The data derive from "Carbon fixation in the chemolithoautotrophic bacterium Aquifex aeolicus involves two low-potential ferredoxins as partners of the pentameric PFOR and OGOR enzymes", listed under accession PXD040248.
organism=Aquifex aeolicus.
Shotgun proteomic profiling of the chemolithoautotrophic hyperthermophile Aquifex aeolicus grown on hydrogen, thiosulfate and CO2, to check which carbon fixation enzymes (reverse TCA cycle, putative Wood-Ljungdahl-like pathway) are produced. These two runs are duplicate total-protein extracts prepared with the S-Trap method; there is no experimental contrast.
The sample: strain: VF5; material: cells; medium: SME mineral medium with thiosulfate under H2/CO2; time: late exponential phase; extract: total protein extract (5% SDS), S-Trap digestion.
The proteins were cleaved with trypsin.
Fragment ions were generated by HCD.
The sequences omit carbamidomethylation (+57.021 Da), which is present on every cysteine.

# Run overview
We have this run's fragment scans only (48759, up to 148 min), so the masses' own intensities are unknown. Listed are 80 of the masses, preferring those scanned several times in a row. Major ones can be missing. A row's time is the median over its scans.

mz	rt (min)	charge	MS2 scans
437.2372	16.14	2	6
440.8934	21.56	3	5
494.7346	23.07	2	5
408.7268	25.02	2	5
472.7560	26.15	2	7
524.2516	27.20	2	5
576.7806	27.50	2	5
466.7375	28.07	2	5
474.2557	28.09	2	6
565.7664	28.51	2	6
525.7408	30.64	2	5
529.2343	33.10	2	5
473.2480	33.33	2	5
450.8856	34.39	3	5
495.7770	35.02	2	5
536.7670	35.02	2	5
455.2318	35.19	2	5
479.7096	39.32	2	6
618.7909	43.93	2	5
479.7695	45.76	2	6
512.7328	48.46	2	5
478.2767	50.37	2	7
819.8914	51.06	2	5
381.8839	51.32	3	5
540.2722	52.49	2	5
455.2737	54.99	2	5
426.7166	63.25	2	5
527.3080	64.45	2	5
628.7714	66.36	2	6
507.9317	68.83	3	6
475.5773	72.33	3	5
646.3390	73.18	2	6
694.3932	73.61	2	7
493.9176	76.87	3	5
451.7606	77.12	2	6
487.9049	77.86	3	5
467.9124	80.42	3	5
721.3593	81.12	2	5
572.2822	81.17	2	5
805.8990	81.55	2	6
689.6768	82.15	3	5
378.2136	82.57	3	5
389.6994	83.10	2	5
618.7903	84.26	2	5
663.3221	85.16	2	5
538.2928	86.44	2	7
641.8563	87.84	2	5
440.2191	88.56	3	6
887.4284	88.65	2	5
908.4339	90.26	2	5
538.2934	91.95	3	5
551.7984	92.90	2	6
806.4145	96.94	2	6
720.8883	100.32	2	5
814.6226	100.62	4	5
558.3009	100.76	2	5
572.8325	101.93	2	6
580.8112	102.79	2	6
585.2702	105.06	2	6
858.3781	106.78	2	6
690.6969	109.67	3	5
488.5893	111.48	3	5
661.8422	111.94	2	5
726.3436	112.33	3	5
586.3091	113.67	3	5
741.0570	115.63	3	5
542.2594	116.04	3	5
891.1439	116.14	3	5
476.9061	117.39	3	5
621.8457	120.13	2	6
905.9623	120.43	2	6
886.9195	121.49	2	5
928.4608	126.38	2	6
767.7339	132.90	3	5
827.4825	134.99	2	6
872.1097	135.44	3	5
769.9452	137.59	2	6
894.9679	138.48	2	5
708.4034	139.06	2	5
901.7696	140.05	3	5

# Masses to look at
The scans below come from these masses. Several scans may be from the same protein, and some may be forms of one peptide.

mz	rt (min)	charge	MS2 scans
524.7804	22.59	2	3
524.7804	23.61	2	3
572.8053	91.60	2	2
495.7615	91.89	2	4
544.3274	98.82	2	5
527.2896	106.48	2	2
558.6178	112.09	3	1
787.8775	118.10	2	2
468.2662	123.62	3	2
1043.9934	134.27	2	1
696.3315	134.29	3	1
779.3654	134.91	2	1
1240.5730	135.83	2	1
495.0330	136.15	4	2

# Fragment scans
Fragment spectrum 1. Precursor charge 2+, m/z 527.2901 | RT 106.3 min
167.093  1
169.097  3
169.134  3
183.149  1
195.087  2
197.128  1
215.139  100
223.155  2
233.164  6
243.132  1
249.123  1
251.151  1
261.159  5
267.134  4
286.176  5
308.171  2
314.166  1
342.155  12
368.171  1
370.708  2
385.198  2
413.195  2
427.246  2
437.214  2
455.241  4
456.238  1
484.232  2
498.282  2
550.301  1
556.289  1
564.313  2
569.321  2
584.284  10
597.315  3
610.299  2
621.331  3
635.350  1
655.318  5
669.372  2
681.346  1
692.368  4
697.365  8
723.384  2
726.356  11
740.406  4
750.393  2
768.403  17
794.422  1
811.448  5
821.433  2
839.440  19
Leading candidate: FGHIELAAPV (very strong, 99%)
Source protein: DNA-directed RNA polymerase subunit beta' (rpoC, O67763)
Fragment matches:
y2 215.139
b8 839.440
b7 768.403
b3 342.155
b5 584.284
b6 697.365
a8 811.448
y3 286.176
b4 455.241
a7 740.406
internal AP 169.097
internal GHIE 437.214
a4 427.246
a6 669.372
internal GH 195.087
b7-H2O 750.393
b8-H2O 821.433
internal HI-CO 223.155
internal GHI 308.171
a5 556.289
internal HI 251.151
internal GH-CO 167.093
y2-H2O 197.128
internal IE 243.132

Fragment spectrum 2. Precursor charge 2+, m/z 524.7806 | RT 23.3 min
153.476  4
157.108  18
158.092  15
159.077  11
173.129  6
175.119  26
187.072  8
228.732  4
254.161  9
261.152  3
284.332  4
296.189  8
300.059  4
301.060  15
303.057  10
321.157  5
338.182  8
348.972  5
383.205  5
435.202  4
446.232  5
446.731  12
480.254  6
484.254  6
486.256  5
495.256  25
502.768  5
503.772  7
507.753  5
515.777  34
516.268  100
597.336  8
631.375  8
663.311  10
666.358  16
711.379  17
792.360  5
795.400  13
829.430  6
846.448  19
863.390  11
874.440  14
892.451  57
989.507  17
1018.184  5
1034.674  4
Leading candidate: RPETLNYR (very strong, 99%)
Source protein: DNA-directed RNA polymerase subunit beta' (rpoC, O67763)
Fragment matches:
precursor-NH3^2 516.268
y7 892.451
precursor-H2O^2 515.777
y1 175.119
a7 846.448
y1-H2O 157.108
b6 711.379
y5 666.358
y1-NH3 158.092
b7 874.440
y6 795.400
y7^2 446.731
b2 254.161
y2 338.182
b5 597.336
b4 484.254
b3 383.205
y2-NH3 321.157
y3-NH3 435.202

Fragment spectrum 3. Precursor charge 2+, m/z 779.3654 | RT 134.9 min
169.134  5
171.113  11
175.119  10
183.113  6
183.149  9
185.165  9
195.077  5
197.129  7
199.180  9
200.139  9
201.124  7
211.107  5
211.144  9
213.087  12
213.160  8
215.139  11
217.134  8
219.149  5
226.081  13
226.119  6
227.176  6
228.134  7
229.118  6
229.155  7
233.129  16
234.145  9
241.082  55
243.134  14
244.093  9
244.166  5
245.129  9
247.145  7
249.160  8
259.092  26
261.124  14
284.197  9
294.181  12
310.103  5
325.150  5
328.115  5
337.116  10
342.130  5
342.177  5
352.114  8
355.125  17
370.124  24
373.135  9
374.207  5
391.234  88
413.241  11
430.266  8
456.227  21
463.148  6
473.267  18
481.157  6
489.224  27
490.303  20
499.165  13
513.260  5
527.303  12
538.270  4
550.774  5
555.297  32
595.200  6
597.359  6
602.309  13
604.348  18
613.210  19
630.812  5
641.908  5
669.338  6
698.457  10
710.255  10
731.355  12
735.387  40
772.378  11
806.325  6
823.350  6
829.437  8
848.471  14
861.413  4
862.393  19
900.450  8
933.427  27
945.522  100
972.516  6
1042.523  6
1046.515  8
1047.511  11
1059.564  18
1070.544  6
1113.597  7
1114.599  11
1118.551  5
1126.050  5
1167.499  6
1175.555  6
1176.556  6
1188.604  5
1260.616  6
Leading candidate: [-17.0265]-QEEENPLMNVPFK (very strong, 99%)
Source protein: Methyltransferase domain-containing protein (aq_1457, O67440)
Fragment matches:
y8 945.522
y3 391.234
b2 241.082
y6 735.387
internal PLMNV 555.297
internal EE 259.092
b3 370.124
internal NPLM 456.227
y4 490.303
b5 613.210
y5 604.348
y9 1059.564
y8^2 473.267
internal EEN-H2O 355.125
y7 848.471
internal EN-H2O 226.081
b4 499.165
a2 213.087
y2 294.181
internal PL 211.144
internal EEN 373.135
internal EN 244.093
internal PF 245.129
internal PL-CO 183.149
internal PF-CO 217.134
b3-H2O 352.114
internal VP 197.129
b10 1167.499
b4-H2O 481.157
b7-NH3 806.325
b7 823.350
b5-H2O 595.200
a3 342.130
y3-NH3 374.207
internal VP-CO 169.134
y10 1188.604

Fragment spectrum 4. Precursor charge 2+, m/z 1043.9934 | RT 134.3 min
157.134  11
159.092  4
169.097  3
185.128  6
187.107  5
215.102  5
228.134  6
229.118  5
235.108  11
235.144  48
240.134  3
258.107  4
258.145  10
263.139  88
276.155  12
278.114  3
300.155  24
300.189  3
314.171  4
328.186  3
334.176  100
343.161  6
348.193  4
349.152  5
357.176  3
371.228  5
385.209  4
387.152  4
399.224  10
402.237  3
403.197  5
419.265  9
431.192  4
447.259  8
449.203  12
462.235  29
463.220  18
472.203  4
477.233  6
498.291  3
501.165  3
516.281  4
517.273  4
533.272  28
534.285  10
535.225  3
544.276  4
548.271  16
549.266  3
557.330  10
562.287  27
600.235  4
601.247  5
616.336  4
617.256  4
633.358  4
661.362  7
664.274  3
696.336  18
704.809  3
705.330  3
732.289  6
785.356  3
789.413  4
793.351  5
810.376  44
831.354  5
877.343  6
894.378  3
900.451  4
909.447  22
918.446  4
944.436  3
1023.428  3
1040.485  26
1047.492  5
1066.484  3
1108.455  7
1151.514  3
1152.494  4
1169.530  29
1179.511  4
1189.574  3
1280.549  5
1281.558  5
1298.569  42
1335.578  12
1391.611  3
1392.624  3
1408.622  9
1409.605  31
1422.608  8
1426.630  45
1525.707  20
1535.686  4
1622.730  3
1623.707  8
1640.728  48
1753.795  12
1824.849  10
Leading candidate: VYAIDVQEEMVNYAWEK (very strong, 99%)
Source protein: Methyltransferase domain-containing protein (aq_1457, O67440)
Fragment matches:
b3 334.176
b2 263.139
y13 1640.728
a2 235.144
y11 1426.630
y6 810.376
y10 1298.569
y11-NH3 1409.605
y9 1169.530
y3 462.235
y4 533.272
b5 562.287
y8 1040.485
internal AID 300.155
y7 909.447
y12 1525.707
y5 696.336
internal YAID 463.220
y2 276.155
y14 1753.795
internal YA 235.108
internal AI-CO 157.134
y2-H2O 258.145
internal AIDV 399.224
y15 1824.849
a4 419.265
y11-H2O 1408.622
y13-NH3 1623.707
b4 447.259
b6 661.362
internal AI 185.128
internal DVQ 343.161
internal VQ 228.134
y6-NH3 793.351
b9 1047.492
y10-NH3 1281.558
y10-H2O 1280.549
internal DV-CO 187.107
internal ID 229.118
internal DV 215.102
internal NYA 349.152
b5-H2O 544.276
internal DVQE 472.203
b7 789.413
Imm-W 159.092
y9-NH3 1152.494
internal QEE 387.152
a6 633.358
internal YAI 348.193
b8-H2O 900.451
internal QE 258.107
internal VQE 357.176
internal IDV 328.186
y11-H2O^2 704.809
internal NY 278.114
y13-H2O 1622.730
y9-H2O 1151.514

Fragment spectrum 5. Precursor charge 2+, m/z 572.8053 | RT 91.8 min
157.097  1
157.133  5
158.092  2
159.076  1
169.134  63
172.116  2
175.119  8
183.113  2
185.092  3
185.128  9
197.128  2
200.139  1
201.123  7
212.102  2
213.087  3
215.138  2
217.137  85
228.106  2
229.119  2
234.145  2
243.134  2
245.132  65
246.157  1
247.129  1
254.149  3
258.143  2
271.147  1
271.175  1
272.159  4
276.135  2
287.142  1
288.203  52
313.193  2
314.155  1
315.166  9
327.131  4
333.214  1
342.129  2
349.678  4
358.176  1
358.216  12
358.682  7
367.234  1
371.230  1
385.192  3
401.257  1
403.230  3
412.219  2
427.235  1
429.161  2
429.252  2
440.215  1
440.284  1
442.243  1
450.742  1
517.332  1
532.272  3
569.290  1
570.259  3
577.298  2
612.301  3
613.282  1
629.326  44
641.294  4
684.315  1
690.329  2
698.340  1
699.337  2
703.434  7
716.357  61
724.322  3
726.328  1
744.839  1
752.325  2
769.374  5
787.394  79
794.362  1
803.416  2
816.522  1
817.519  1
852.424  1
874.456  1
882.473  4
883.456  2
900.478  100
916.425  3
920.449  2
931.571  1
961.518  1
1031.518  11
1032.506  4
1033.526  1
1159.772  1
Leading candidate: LMLASPEDIR (very strong, 99%)
Source protein: DNA-directed RNA polymerase subunit beta' (rpoC, O67763)
Fragment matches:
y8 900.478
a2 217.137
y7 787.394
b2 245.132
y6 716.357
y2 288.203
y5 629.326
b3 358.216
y9 1031.518
internal LA 185.128
y5^2 315.166
y1 175.119
y6^2 358.682
internal DI-CO 201.123
internal LA-CO 157.133
internal LAS 272.159
y6-H2O^2 349.678
y8-H2O 882.473
y5-NH3 612.301
y7-H2O^2 385.192
internal SP 185.092
internal LAS-H2O 254.149
y3 403.230
y4 532.272
internal PED 342.129
y8-NH3 883.456
b4 429.252
y1-NH3 158.092
internal SPED 429.161
y6-NH3 699.337
internal DI 229.119
a4 401.257
internal SP-CO 157.097
y6-H2O 698.340
y2-NH3 271.175
y8^2 450.742
internal AS 159.076
Another precursor seems to contribute: DPNISVALVSK, 2+, precursor 571.82. Ions: b2 213.087, y2 234.145, b3 327.131, y3 333.214, b4 440.215, y5 517.332, y7 703.434, y8 816.522

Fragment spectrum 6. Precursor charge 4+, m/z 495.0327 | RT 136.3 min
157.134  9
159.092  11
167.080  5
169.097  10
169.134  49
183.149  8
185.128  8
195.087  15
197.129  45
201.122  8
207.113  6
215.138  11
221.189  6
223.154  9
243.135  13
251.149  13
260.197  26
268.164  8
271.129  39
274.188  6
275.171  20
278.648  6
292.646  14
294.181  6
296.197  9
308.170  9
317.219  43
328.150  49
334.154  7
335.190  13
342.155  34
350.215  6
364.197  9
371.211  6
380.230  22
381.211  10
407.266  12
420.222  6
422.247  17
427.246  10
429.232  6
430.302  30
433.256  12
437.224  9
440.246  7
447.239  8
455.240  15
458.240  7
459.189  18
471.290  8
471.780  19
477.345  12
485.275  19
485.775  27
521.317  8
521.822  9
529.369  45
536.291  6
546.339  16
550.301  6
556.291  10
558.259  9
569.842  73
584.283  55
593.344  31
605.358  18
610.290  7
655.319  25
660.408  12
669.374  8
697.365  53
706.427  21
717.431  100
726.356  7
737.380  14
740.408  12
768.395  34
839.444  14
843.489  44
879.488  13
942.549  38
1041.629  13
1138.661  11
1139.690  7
Against scan 1, this peptide measures about 923.54 Da heavier. Recurring here: that scan's b3, b4, b5, b6, b7 and b8. Moved by the same mass: that scan's y2 to 1138.661 (y9 here).
Leading candidate: FGHIELAAPVVHIWFLK (very strong, 99%)
Source protein: DNA-directed RNA polymerase subunit beta' (rpoC, O67763)
Fragment matches:
y9^2 569.842
b5 584.283
b6 697.365
y6 843.489
y7 942.549
b3 342.155
b7 768.395
y4 593.344
y2 260.197
y9^3 380.230
y5 706.427
y7^2 471.780
y10^2 605.358
y6^2 422.247
internal PVVHI 546.339
b4 455.240
b5^2 292.646
b8 839.444
y8 1041.629
internal PVVH 433.256
y3 407.266
a7 740.408
Imm-W 159.092
y9 1138.661
a4 427.246
a5 556.291
y8^2 isotope 521.822
internal PVV 296.197
internal GHI 308.170
b4-H2O 437.224
y8^2 521.317
internal IWF 447.239
internal APV 268.164
a6 669.374
b8^2 420.222

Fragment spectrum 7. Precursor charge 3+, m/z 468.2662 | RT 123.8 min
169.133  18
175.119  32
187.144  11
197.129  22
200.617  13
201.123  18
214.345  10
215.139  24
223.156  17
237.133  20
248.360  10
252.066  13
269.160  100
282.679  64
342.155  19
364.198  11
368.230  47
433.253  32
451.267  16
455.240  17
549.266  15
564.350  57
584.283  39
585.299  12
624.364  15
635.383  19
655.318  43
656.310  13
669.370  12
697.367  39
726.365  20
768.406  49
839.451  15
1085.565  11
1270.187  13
Against scan 1, this peptide measures about 349.21 Da heavier. Shared peaks include that scan's b3, b4, b5, b6 and b7. Shifted by that mass: scan 1's y2 to 564.350 (y5 here), y3 to 635.383 (y6 here).
Leading candidate: FGHIELAAPVVHI (very strong, 99%)
Source protein: DNA-directed RNA polymerase subunit beta' (rpoC, O67763)
Fragment matches:
y2 269.160
y5^2 282.679
y5 564.350
b7 768.406
y3 368.230
b6 697.367
b5 584.283
internal PVVH 433.253
internal PV 197.129
internal VH 237.133
b3 342.155
y6 635.383
internal PV-CO 169.133
b4 455.240
a6 669.370

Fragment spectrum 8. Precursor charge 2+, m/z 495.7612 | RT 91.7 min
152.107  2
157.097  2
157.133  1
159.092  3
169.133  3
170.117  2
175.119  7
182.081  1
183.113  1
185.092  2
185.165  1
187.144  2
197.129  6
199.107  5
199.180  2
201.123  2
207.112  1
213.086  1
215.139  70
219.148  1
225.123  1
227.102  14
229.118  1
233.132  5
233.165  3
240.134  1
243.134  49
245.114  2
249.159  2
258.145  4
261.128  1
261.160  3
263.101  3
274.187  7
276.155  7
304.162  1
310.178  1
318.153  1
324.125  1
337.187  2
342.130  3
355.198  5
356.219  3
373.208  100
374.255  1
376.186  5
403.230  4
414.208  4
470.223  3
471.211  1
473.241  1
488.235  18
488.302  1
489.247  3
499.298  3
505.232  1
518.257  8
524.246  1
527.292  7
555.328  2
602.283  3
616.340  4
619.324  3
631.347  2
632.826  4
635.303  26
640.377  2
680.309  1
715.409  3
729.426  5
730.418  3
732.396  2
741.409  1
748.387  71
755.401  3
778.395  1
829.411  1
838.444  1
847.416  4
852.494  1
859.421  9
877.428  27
Leading candidate: LELFDPEK (very strong, 99%)
Source protein: Methyltransferase domain-containing protein (aq_1457, O67440)
Fragment matches:
y3 373.208
y6 748.387
a2 215.139
b2 243.134
y7 877.428
y5 635.303
y4 488.235
internal PE 227.102
y7-H2O 859.421
y2 276.155
internal PE-CO 199.107
y3-H2O 355.198
internal LFD 376.186
y2-H2O 258.145
b3 356.219
internal DPE 342.130
internal FD 263.101
internal LF 261.160
internal LF-CO 233.165
y4-H2O 470.223
internal DP-CO 185.092
internal DP 213.086
b2-H2O 225.123
internal LFDP 473.241
y4-NH3 471.211
internal ELFD 505.232
y5^2 318.153

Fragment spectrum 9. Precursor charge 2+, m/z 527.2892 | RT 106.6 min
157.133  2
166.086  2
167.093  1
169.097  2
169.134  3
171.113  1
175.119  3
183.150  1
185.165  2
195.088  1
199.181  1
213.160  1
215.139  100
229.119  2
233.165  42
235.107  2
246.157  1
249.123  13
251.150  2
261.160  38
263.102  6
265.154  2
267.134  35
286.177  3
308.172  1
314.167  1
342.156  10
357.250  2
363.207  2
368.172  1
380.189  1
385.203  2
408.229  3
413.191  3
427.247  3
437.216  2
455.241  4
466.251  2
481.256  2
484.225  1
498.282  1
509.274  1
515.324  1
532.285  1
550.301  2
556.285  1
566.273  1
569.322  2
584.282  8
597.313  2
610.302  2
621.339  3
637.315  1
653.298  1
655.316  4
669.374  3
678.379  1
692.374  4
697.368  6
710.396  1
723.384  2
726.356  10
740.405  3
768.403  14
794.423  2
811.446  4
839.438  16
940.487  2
The same precursor as scan 1 and at about the same time. Recurring here: scan 1's b3, b4, b5, b6, b7, b8, y2 and y3.
Leading candidate: FGHIELAAPV (very strong, 99%)
Source protein: DNA-directed RNA polymerase subunit beta' (rpoC, O67763)
Fragment matches:
y2 215.139
b8 839.438
b7 768.403
b3 342.156
b5 584.282
b6 697.368
a8 811.446
b4 455.241
a7 740.405
a4 427.247
a6 669.374
y3 286.177
internal HI 251.150
internal GHIE 437.216
internal AP 169.097
internal GHI 308.172
a5 556.285
internal GH 195.088
internal GH-CO 167.093
b5-H2O 566.273

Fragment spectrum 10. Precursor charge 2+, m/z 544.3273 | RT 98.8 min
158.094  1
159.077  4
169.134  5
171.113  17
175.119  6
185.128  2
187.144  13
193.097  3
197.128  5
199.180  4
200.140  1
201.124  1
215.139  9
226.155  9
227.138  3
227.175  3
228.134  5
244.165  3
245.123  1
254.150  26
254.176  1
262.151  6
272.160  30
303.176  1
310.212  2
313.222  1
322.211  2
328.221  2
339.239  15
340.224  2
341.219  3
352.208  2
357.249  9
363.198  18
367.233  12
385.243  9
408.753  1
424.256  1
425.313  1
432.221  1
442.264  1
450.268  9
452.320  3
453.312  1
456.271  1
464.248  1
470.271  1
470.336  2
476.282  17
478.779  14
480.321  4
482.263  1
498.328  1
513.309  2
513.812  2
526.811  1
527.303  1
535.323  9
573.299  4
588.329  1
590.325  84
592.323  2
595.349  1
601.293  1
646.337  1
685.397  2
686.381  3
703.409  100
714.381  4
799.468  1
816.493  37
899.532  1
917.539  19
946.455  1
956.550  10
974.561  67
Leading candidate: IGTLLNLTSR (very strong, 99%)
Source protein: DNA-directed RNA polymerase subunit beta' (rpoC, O67763)
Fragment matches:
y6 703.409
y5 590.325
y9 974.561
y7 816.493
b3 272.160
b3-H2O 254.150
y8 917.539
y3 363.198
y4 476.282
b2 171.113
y9-H2O^2 478.779
internal TL-CO 187.144
b4-H2O 367.233
y9-H2O 956.550
y8-H2O^2 450.268
a4 357.249
internal TL 215.139
b4 385.243
precursor-H2O^2 535.323
y1 175.119
y2 262.151
internal TL-H2O 197.128
internal LN 228.134
internal LL-CO 199.180
y5-NH3 573.299
b5-H2O 480.321
internal GT 159.077
internal LL 227.175
a3 244.165
y6-NH3 686.381
internal LLN 341.219
internal TLL-H2O 310.212
y6-H2O 685.397
a5 470.336
y6^2 352.208
internal TLL 328.221
y2-NH3 245.123
b5 498.328
internal LN-CO 200.140
y7^2 408.753
internal TLLN 442.264
y7-NH3 799.468
y8-H2O 899.532
b6-NH3 595.349
y1-NH3 158.094

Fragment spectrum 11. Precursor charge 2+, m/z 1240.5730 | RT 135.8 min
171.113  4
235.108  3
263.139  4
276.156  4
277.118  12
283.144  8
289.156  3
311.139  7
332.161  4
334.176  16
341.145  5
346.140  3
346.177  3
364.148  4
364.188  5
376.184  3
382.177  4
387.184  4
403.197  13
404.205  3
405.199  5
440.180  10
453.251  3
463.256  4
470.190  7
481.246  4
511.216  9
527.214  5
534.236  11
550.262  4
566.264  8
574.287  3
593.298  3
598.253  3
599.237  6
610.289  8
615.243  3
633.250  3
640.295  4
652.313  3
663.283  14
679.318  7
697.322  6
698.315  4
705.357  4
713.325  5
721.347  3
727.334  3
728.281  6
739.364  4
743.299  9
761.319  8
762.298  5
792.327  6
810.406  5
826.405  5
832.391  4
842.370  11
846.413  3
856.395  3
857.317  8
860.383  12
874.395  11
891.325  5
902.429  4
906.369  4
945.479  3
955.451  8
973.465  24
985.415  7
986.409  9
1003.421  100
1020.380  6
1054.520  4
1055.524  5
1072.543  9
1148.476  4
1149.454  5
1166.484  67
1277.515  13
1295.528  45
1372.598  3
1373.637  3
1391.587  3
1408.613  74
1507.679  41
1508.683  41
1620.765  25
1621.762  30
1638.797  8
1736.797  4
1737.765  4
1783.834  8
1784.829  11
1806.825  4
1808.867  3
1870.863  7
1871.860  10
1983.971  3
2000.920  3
Leading candidate: VAYFESYLVIEYPNEEEEEK (very strong, 99%)
Source protein: DNA-directed RNA polymerase subunit beta' (rpoC, O67763)
Fragment matches:
y8 1003.421
y11 1408.613
y9 1166.484
y10 1295.528
y12 isotope 1508.683
y12 1507.679
y13 isotope 1621.762
y13 1620.765
b8 973.465
b3 334.176
y5 663.283
y10-H2O 1277.515
b7 860.383
internal FE 277.118
y4 534.236
b7-H2O 842.370
y14 isotope 1784.829
y15 isotope 1871.860
internal YFE 440.180
internal AYFE 511.216
b9 1072.543
y14 1783.834
b5 610.289
internal YF-CO 283.144
b8-H2O 955.451
y8-H2O 985.415
internal PNEE 470.190
y15 1870.863
internal YF 311.139
b6 697.322
y6 792.327
internal SYL 364.188
internal PNE 341.145
y3 405.199
b9-H2O isotope 1055.524
internal YFES 527.214
y9-NH3 1149.454
y3-H2O 387.184
b9-H2O 1054.520
b4 481.246
y7 906.369
y9-H2O 1148.476
y2 276.156
internal SYLV 463.256
a7 832.391
internal AYF 382.177
b2 171.113
internal FES 364.148
a4 453.251
internal SYL-H2O 346.177
y11-NH3 1391.587
internal FES-H2O 346.140
internal AY 235.108

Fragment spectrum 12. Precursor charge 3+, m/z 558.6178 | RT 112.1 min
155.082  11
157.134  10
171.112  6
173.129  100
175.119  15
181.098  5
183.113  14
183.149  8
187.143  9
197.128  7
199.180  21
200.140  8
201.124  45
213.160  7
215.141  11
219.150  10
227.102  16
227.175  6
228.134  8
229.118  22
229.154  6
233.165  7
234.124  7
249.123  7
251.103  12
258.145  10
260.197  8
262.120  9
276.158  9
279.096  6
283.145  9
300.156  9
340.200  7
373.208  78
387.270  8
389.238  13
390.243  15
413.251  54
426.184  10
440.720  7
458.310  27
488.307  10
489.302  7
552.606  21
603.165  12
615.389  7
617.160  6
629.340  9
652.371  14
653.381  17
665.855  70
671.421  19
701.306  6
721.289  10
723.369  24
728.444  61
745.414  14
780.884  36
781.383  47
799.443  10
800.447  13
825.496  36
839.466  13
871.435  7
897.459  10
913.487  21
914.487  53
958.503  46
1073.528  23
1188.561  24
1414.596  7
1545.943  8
Leading candidate: LDDPSRLELFDPEK (strong, 90%)
Source protein: Methyltransferase domain-containing protein (aq_1457, O67440)
Fragment matches:
y3 373.208
y11^2 665.855
y13^2 isotope 781.383
a2 201.124
y13^2 780.884
y12^2 723.369
b2 229.118
precursor-H2O^3 552.606
y2-H2O 258.145
y2 276.158

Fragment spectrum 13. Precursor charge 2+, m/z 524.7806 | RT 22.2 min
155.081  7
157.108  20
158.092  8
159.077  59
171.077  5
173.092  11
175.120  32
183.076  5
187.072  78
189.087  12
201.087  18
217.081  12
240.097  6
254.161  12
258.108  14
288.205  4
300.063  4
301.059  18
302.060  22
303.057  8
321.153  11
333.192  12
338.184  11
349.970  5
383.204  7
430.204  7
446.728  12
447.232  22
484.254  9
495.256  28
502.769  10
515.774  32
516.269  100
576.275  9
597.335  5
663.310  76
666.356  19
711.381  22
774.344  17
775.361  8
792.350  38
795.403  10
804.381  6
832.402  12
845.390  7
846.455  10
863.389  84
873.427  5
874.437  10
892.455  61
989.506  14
Same precursor as scan 2. The peaks in common include that scan's b6, b7, y1, y2, y5, y6, y7 and y7^2.
Leading candidate: RPETLNYR (very strong, 99%)
Source protein: DNA-directed RNA polymerase subunit beta' (rpoC, O67763)
Fragment matches:
precursor-NH3^2 516.269
y7 892.455
precursor-H2O^2 515.774
y1 175.120
b6 711.381
y1-H2O 157.108
y5 666.356
y7^2 446.728
b2 254.161
y2 338.184
y2-NH3 321.153
b7 874.437
y6 795.403
b4 484.254
y1-NH3 158.092
b3 383.204
b5 597.335
Another precursor seems to contribute: GEAESENWK, 2+, precursor 525.23. Ions: b2 187.072, b3 258.108, y2 333.192, y4 576.275, y5 663.310, y6 792.350, y7 863.389

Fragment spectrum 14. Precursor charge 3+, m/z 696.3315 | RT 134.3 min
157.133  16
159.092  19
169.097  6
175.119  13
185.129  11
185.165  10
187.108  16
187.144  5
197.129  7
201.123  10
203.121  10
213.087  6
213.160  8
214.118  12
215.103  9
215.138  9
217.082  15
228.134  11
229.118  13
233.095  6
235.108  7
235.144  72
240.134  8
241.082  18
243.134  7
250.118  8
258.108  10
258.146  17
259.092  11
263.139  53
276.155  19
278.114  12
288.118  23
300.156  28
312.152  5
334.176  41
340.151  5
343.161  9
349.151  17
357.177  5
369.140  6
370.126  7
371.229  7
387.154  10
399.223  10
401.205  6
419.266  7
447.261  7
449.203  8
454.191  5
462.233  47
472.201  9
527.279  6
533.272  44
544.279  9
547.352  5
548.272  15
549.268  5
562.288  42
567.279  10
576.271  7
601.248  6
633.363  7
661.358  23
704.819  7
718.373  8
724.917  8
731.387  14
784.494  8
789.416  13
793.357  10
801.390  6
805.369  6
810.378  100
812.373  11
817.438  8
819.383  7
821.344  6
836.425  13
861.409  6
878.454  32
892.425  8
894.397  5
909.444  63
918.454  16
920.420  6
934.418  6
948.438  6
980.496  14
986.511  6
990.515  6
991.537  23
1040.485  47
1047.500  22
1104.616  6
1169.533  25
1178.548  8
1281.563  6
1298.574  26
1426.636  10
The same neutral mass as scan 4, at another charge and at about the same time. Recurring here: that scan's y3, y4, y6, y7, y8, y9, y10 and y11.
Leading candidate: VYAIDVQEEMVNYAWEK (very strong, 99%)
Source protein: Methyltransferase domain-containing protein (aq_1457, O67440)
Fragment matches:
y6 810.378
a2 235.144
y7 909.444
b2 263.139
y8 1040.485
y3 462.233
y4 533.272
b5 562.288
b3 334.176
internal AID 300.156
y10 1298.574
y9 1169.533
b6 661.358
b9 1047.500
Imm-W 159.092
y2 276.155
internal EE-H2O 241.082
internal NYA 349.151
y2-H2O 258.146
b8 918.454
internal DV-CO 187.108
internal AI-CO 157.133
internal ID 229.118
b7 789.416
internal NY 278.114
internal VN 214.118
internal AI 185.129
internal EE 259.092
internal VQ 228.134
internal AIDV 399.223
internal QEE 387.154
y11 1426.636
y6-NH3 793.357
internal QE 258.108
internal ID-CO 201.123
internal DV 215.103
b5-H2O 544.279
internal DVQE 472.201
internal DVQ 343.161
y7-NH3 892.425
internal NY-CO 250.118
b10 1178.548
y11-H2O^2 704.819
internal YA 235.108
b4 447.261
a4 419.266
y9-H2O^2 576.271
a6 633.363
internal QEE-H2O 369.140
y10-NH3 1281.563
internal VQE 357.177

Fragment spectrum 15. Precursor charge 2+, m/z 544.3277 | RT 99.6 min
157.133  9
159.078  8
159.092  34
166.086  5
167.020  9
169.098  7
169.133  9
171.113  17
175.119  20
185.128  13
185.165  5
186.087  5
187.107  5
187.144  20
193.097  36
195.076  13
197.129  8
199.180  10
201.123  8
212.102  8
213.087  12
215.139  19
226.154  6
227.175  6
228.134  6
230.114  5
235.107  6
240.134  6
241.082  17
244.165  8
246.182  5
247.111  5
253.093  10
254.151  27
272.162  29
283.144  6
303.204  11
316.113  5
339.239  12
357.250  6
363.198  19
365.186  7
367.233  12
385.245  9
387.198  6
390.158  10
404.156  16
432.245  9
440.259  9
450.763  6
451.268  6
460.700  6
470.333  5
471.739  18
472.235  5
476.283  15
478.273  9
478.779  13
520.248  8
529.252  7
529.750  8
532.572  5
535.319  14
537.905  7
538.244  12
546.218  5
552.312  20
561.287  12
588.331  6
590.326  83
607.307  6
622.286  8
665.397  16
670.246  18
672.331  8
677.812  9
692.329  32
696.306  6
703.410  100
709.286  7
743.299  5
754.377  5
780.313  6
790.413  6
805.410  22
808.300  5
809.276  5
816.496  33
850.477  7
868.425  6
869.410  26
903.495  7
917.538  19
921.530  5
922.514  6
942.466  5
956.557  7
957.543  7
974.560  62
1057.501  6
The same precursor as scan 10. The peaks in common include that scan's y1, y3, y4, y5, y6, y7, y8 and y9.
Leading candidate: IGTLLNLTSR (very strong, 99%)
Source protein: DNA-directed RNA polymerase subunit beta' (rpoC, O67763)
Fragment matches:
y6 703.410
y5 590.326
y9 974.560
y7 816.496
b3 272.162
b3-H2O 254.151
y1 175.119
y8 917.538
y3 363.198
b2 171.113
y4 476.283
precursor-H2O^2 535.319
y9-H2O^2 478.779
b4-H2O 367.233
b4 385.245
a3 244.165
y9-NH3 957.543
y9-H2O 956.557
y8-NH3^2 isotope 451.268
a4 357.250
y8-NH3^2 450.763
Another precursor seems to contribute: QEEWDHLMEEGVK, 3+, precursor 543.91. Ions: y2 246.182, y3 303.204, y4 432.245, y5 561.287, y6 692.329, y7 805.410, y8 942.466, y9 1057.501

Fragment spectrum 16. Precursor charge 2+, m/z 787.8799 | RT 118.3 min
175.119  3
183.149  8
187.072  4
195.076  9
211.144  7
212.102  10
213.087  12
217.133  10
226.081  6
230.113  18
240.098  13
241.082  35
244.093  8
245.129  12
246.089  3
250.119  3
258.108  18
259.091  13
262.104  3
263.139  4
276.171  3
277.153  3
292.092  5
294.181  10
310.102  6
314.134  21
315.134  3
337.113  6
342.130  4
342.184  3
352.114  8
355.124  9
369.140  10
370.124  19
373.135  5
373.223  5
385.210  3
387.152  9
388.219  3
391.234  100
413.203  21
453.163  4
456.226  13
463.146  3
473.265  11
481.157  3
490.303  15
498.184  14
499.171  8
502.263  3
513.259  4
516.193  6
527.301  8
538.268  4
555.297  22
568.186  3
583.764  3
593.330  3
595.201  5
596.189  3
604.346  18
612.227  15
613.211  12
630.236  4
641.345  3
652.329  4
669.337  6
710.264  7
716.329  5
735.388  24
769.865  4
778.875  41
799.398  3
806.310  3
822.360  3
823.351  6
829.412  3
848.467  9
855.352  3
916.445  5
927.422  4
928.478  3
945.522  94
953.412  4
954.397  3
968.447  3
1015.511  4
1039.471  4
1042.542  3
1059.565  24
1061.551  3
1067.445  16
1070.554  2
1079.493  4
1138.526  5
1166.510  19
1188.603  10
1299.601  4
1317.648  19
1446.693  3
Compared with scan 3, this peptide measures about 17.03 Da heavier. The peaks in common include scan 3's y4, y5, y6, y7, y8, y8^2, y9 and y10. Moved by the same mass: scan 3's b2 to 258.108, b3 to 387.152, b4 to 516.193, b5 to 630.236.
Leading candidate: QEEENPLMNVPFK (very strong, 99%)
Source protein: Methyltransferase domain-containing protein (aq_1457, O67440)
Fragment matches:
y3 391.234
y8 945.522
precursor-H2O^2 778.875
b2-NH3 241.082
y9 1059.565
y6 735.388
internal PLMNV 555.297
b3-NH3 370.124
b10-H2O 1166.510
y11 1317.648
a2 230.113
y5 604.346
b2 258.108
b9-H2O 1067.445
b5-H2O 612.227
y4 490.303
b4-H2O 498.184
internal EE 259.091
b2-H2O 240.098
internal NPLM 456.226
internal PF 245.129
b5-NH3 613.211
y8^2 473.265
y10 1188.603
internal PF-CO 217.133
y2 294.181
internal NP 212.102
b3-H2O 369.140
internal EEN-H2O 355.124
b3 387.152
y7 848.467
b4-NH3 499.171
internal PL-CO 183.149
internal EN 244.093
b6-NH3 710.264
internal PL 211.144
b7-NH3 823.351
b4 516.193
internal EN-H2O 226.081
internal EEN 373.135
y3-H2O 373.223
b5 630.236
y2-NH3 277.153
y9-NH3 1042.542
y12 1446.693
internal PLM 342.184
internal MN 246.089
b7-H2O 822.360
y2-H2O 276.171

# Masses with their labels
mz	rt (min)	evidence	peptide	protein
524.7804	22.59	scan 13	RPETLNYR	rpoC
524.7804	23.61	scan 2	RPETLNYR	rpoC
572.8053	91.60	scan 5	LMLASPEDIR	rpoC
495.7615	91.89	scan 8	LELFDPEK	Methyltransferase domain-containing protein (O67440)
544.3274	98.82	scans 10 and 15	IGTLLNLTSR	rpoC
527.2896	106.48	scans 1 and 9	FGHIELAAPV	rpoC
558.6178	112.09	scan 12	LDDPSRLELFDPEK	Methyltransferase domain-containing protein (O67440)
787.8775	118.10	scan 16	QEEENPLMNVPFK	Methyltransferase domain-containing protein (O67440)
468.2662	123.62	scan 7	FGHIELAAPVVHI	rpoC
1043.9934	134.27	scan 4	VYAIDVQEEMVNYAWEK	Methyltransferase domain-containing protein (O67440)
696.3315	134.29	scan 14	VYAIDVQEEMVNYAWEK	Methyltransferase domain-containing protein (O67440)
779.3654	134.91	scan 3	[-17.0265]-QEEENPLMNVPFK	Methyltransferase domain-containing protein (O67440)
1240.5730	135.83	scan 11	VAYFESYLVIEYPNEEEEEK	rpoC
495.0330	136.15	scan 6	FGHIELAAPVVHIWFLK	rpoC

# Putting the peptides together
- Scans 1, 2, 5, 6, 7, 9, 10, 11, 13 and 15: 7 peptides of DNA-directed RNA polymerase subunit beta' (rpoC, O67763). These scans cover residues 16-25, 34-41, 96-112, 118-127 and 132-151 of its 1574 residues.
- Scans 3, 4, 8, 12, 14 and 16: 4 peptides of Methyltransferase domain-containing protein (aq_1457, O67440). These scans cover residues 13-26, 63-79 and 193-205 of its 210 residues.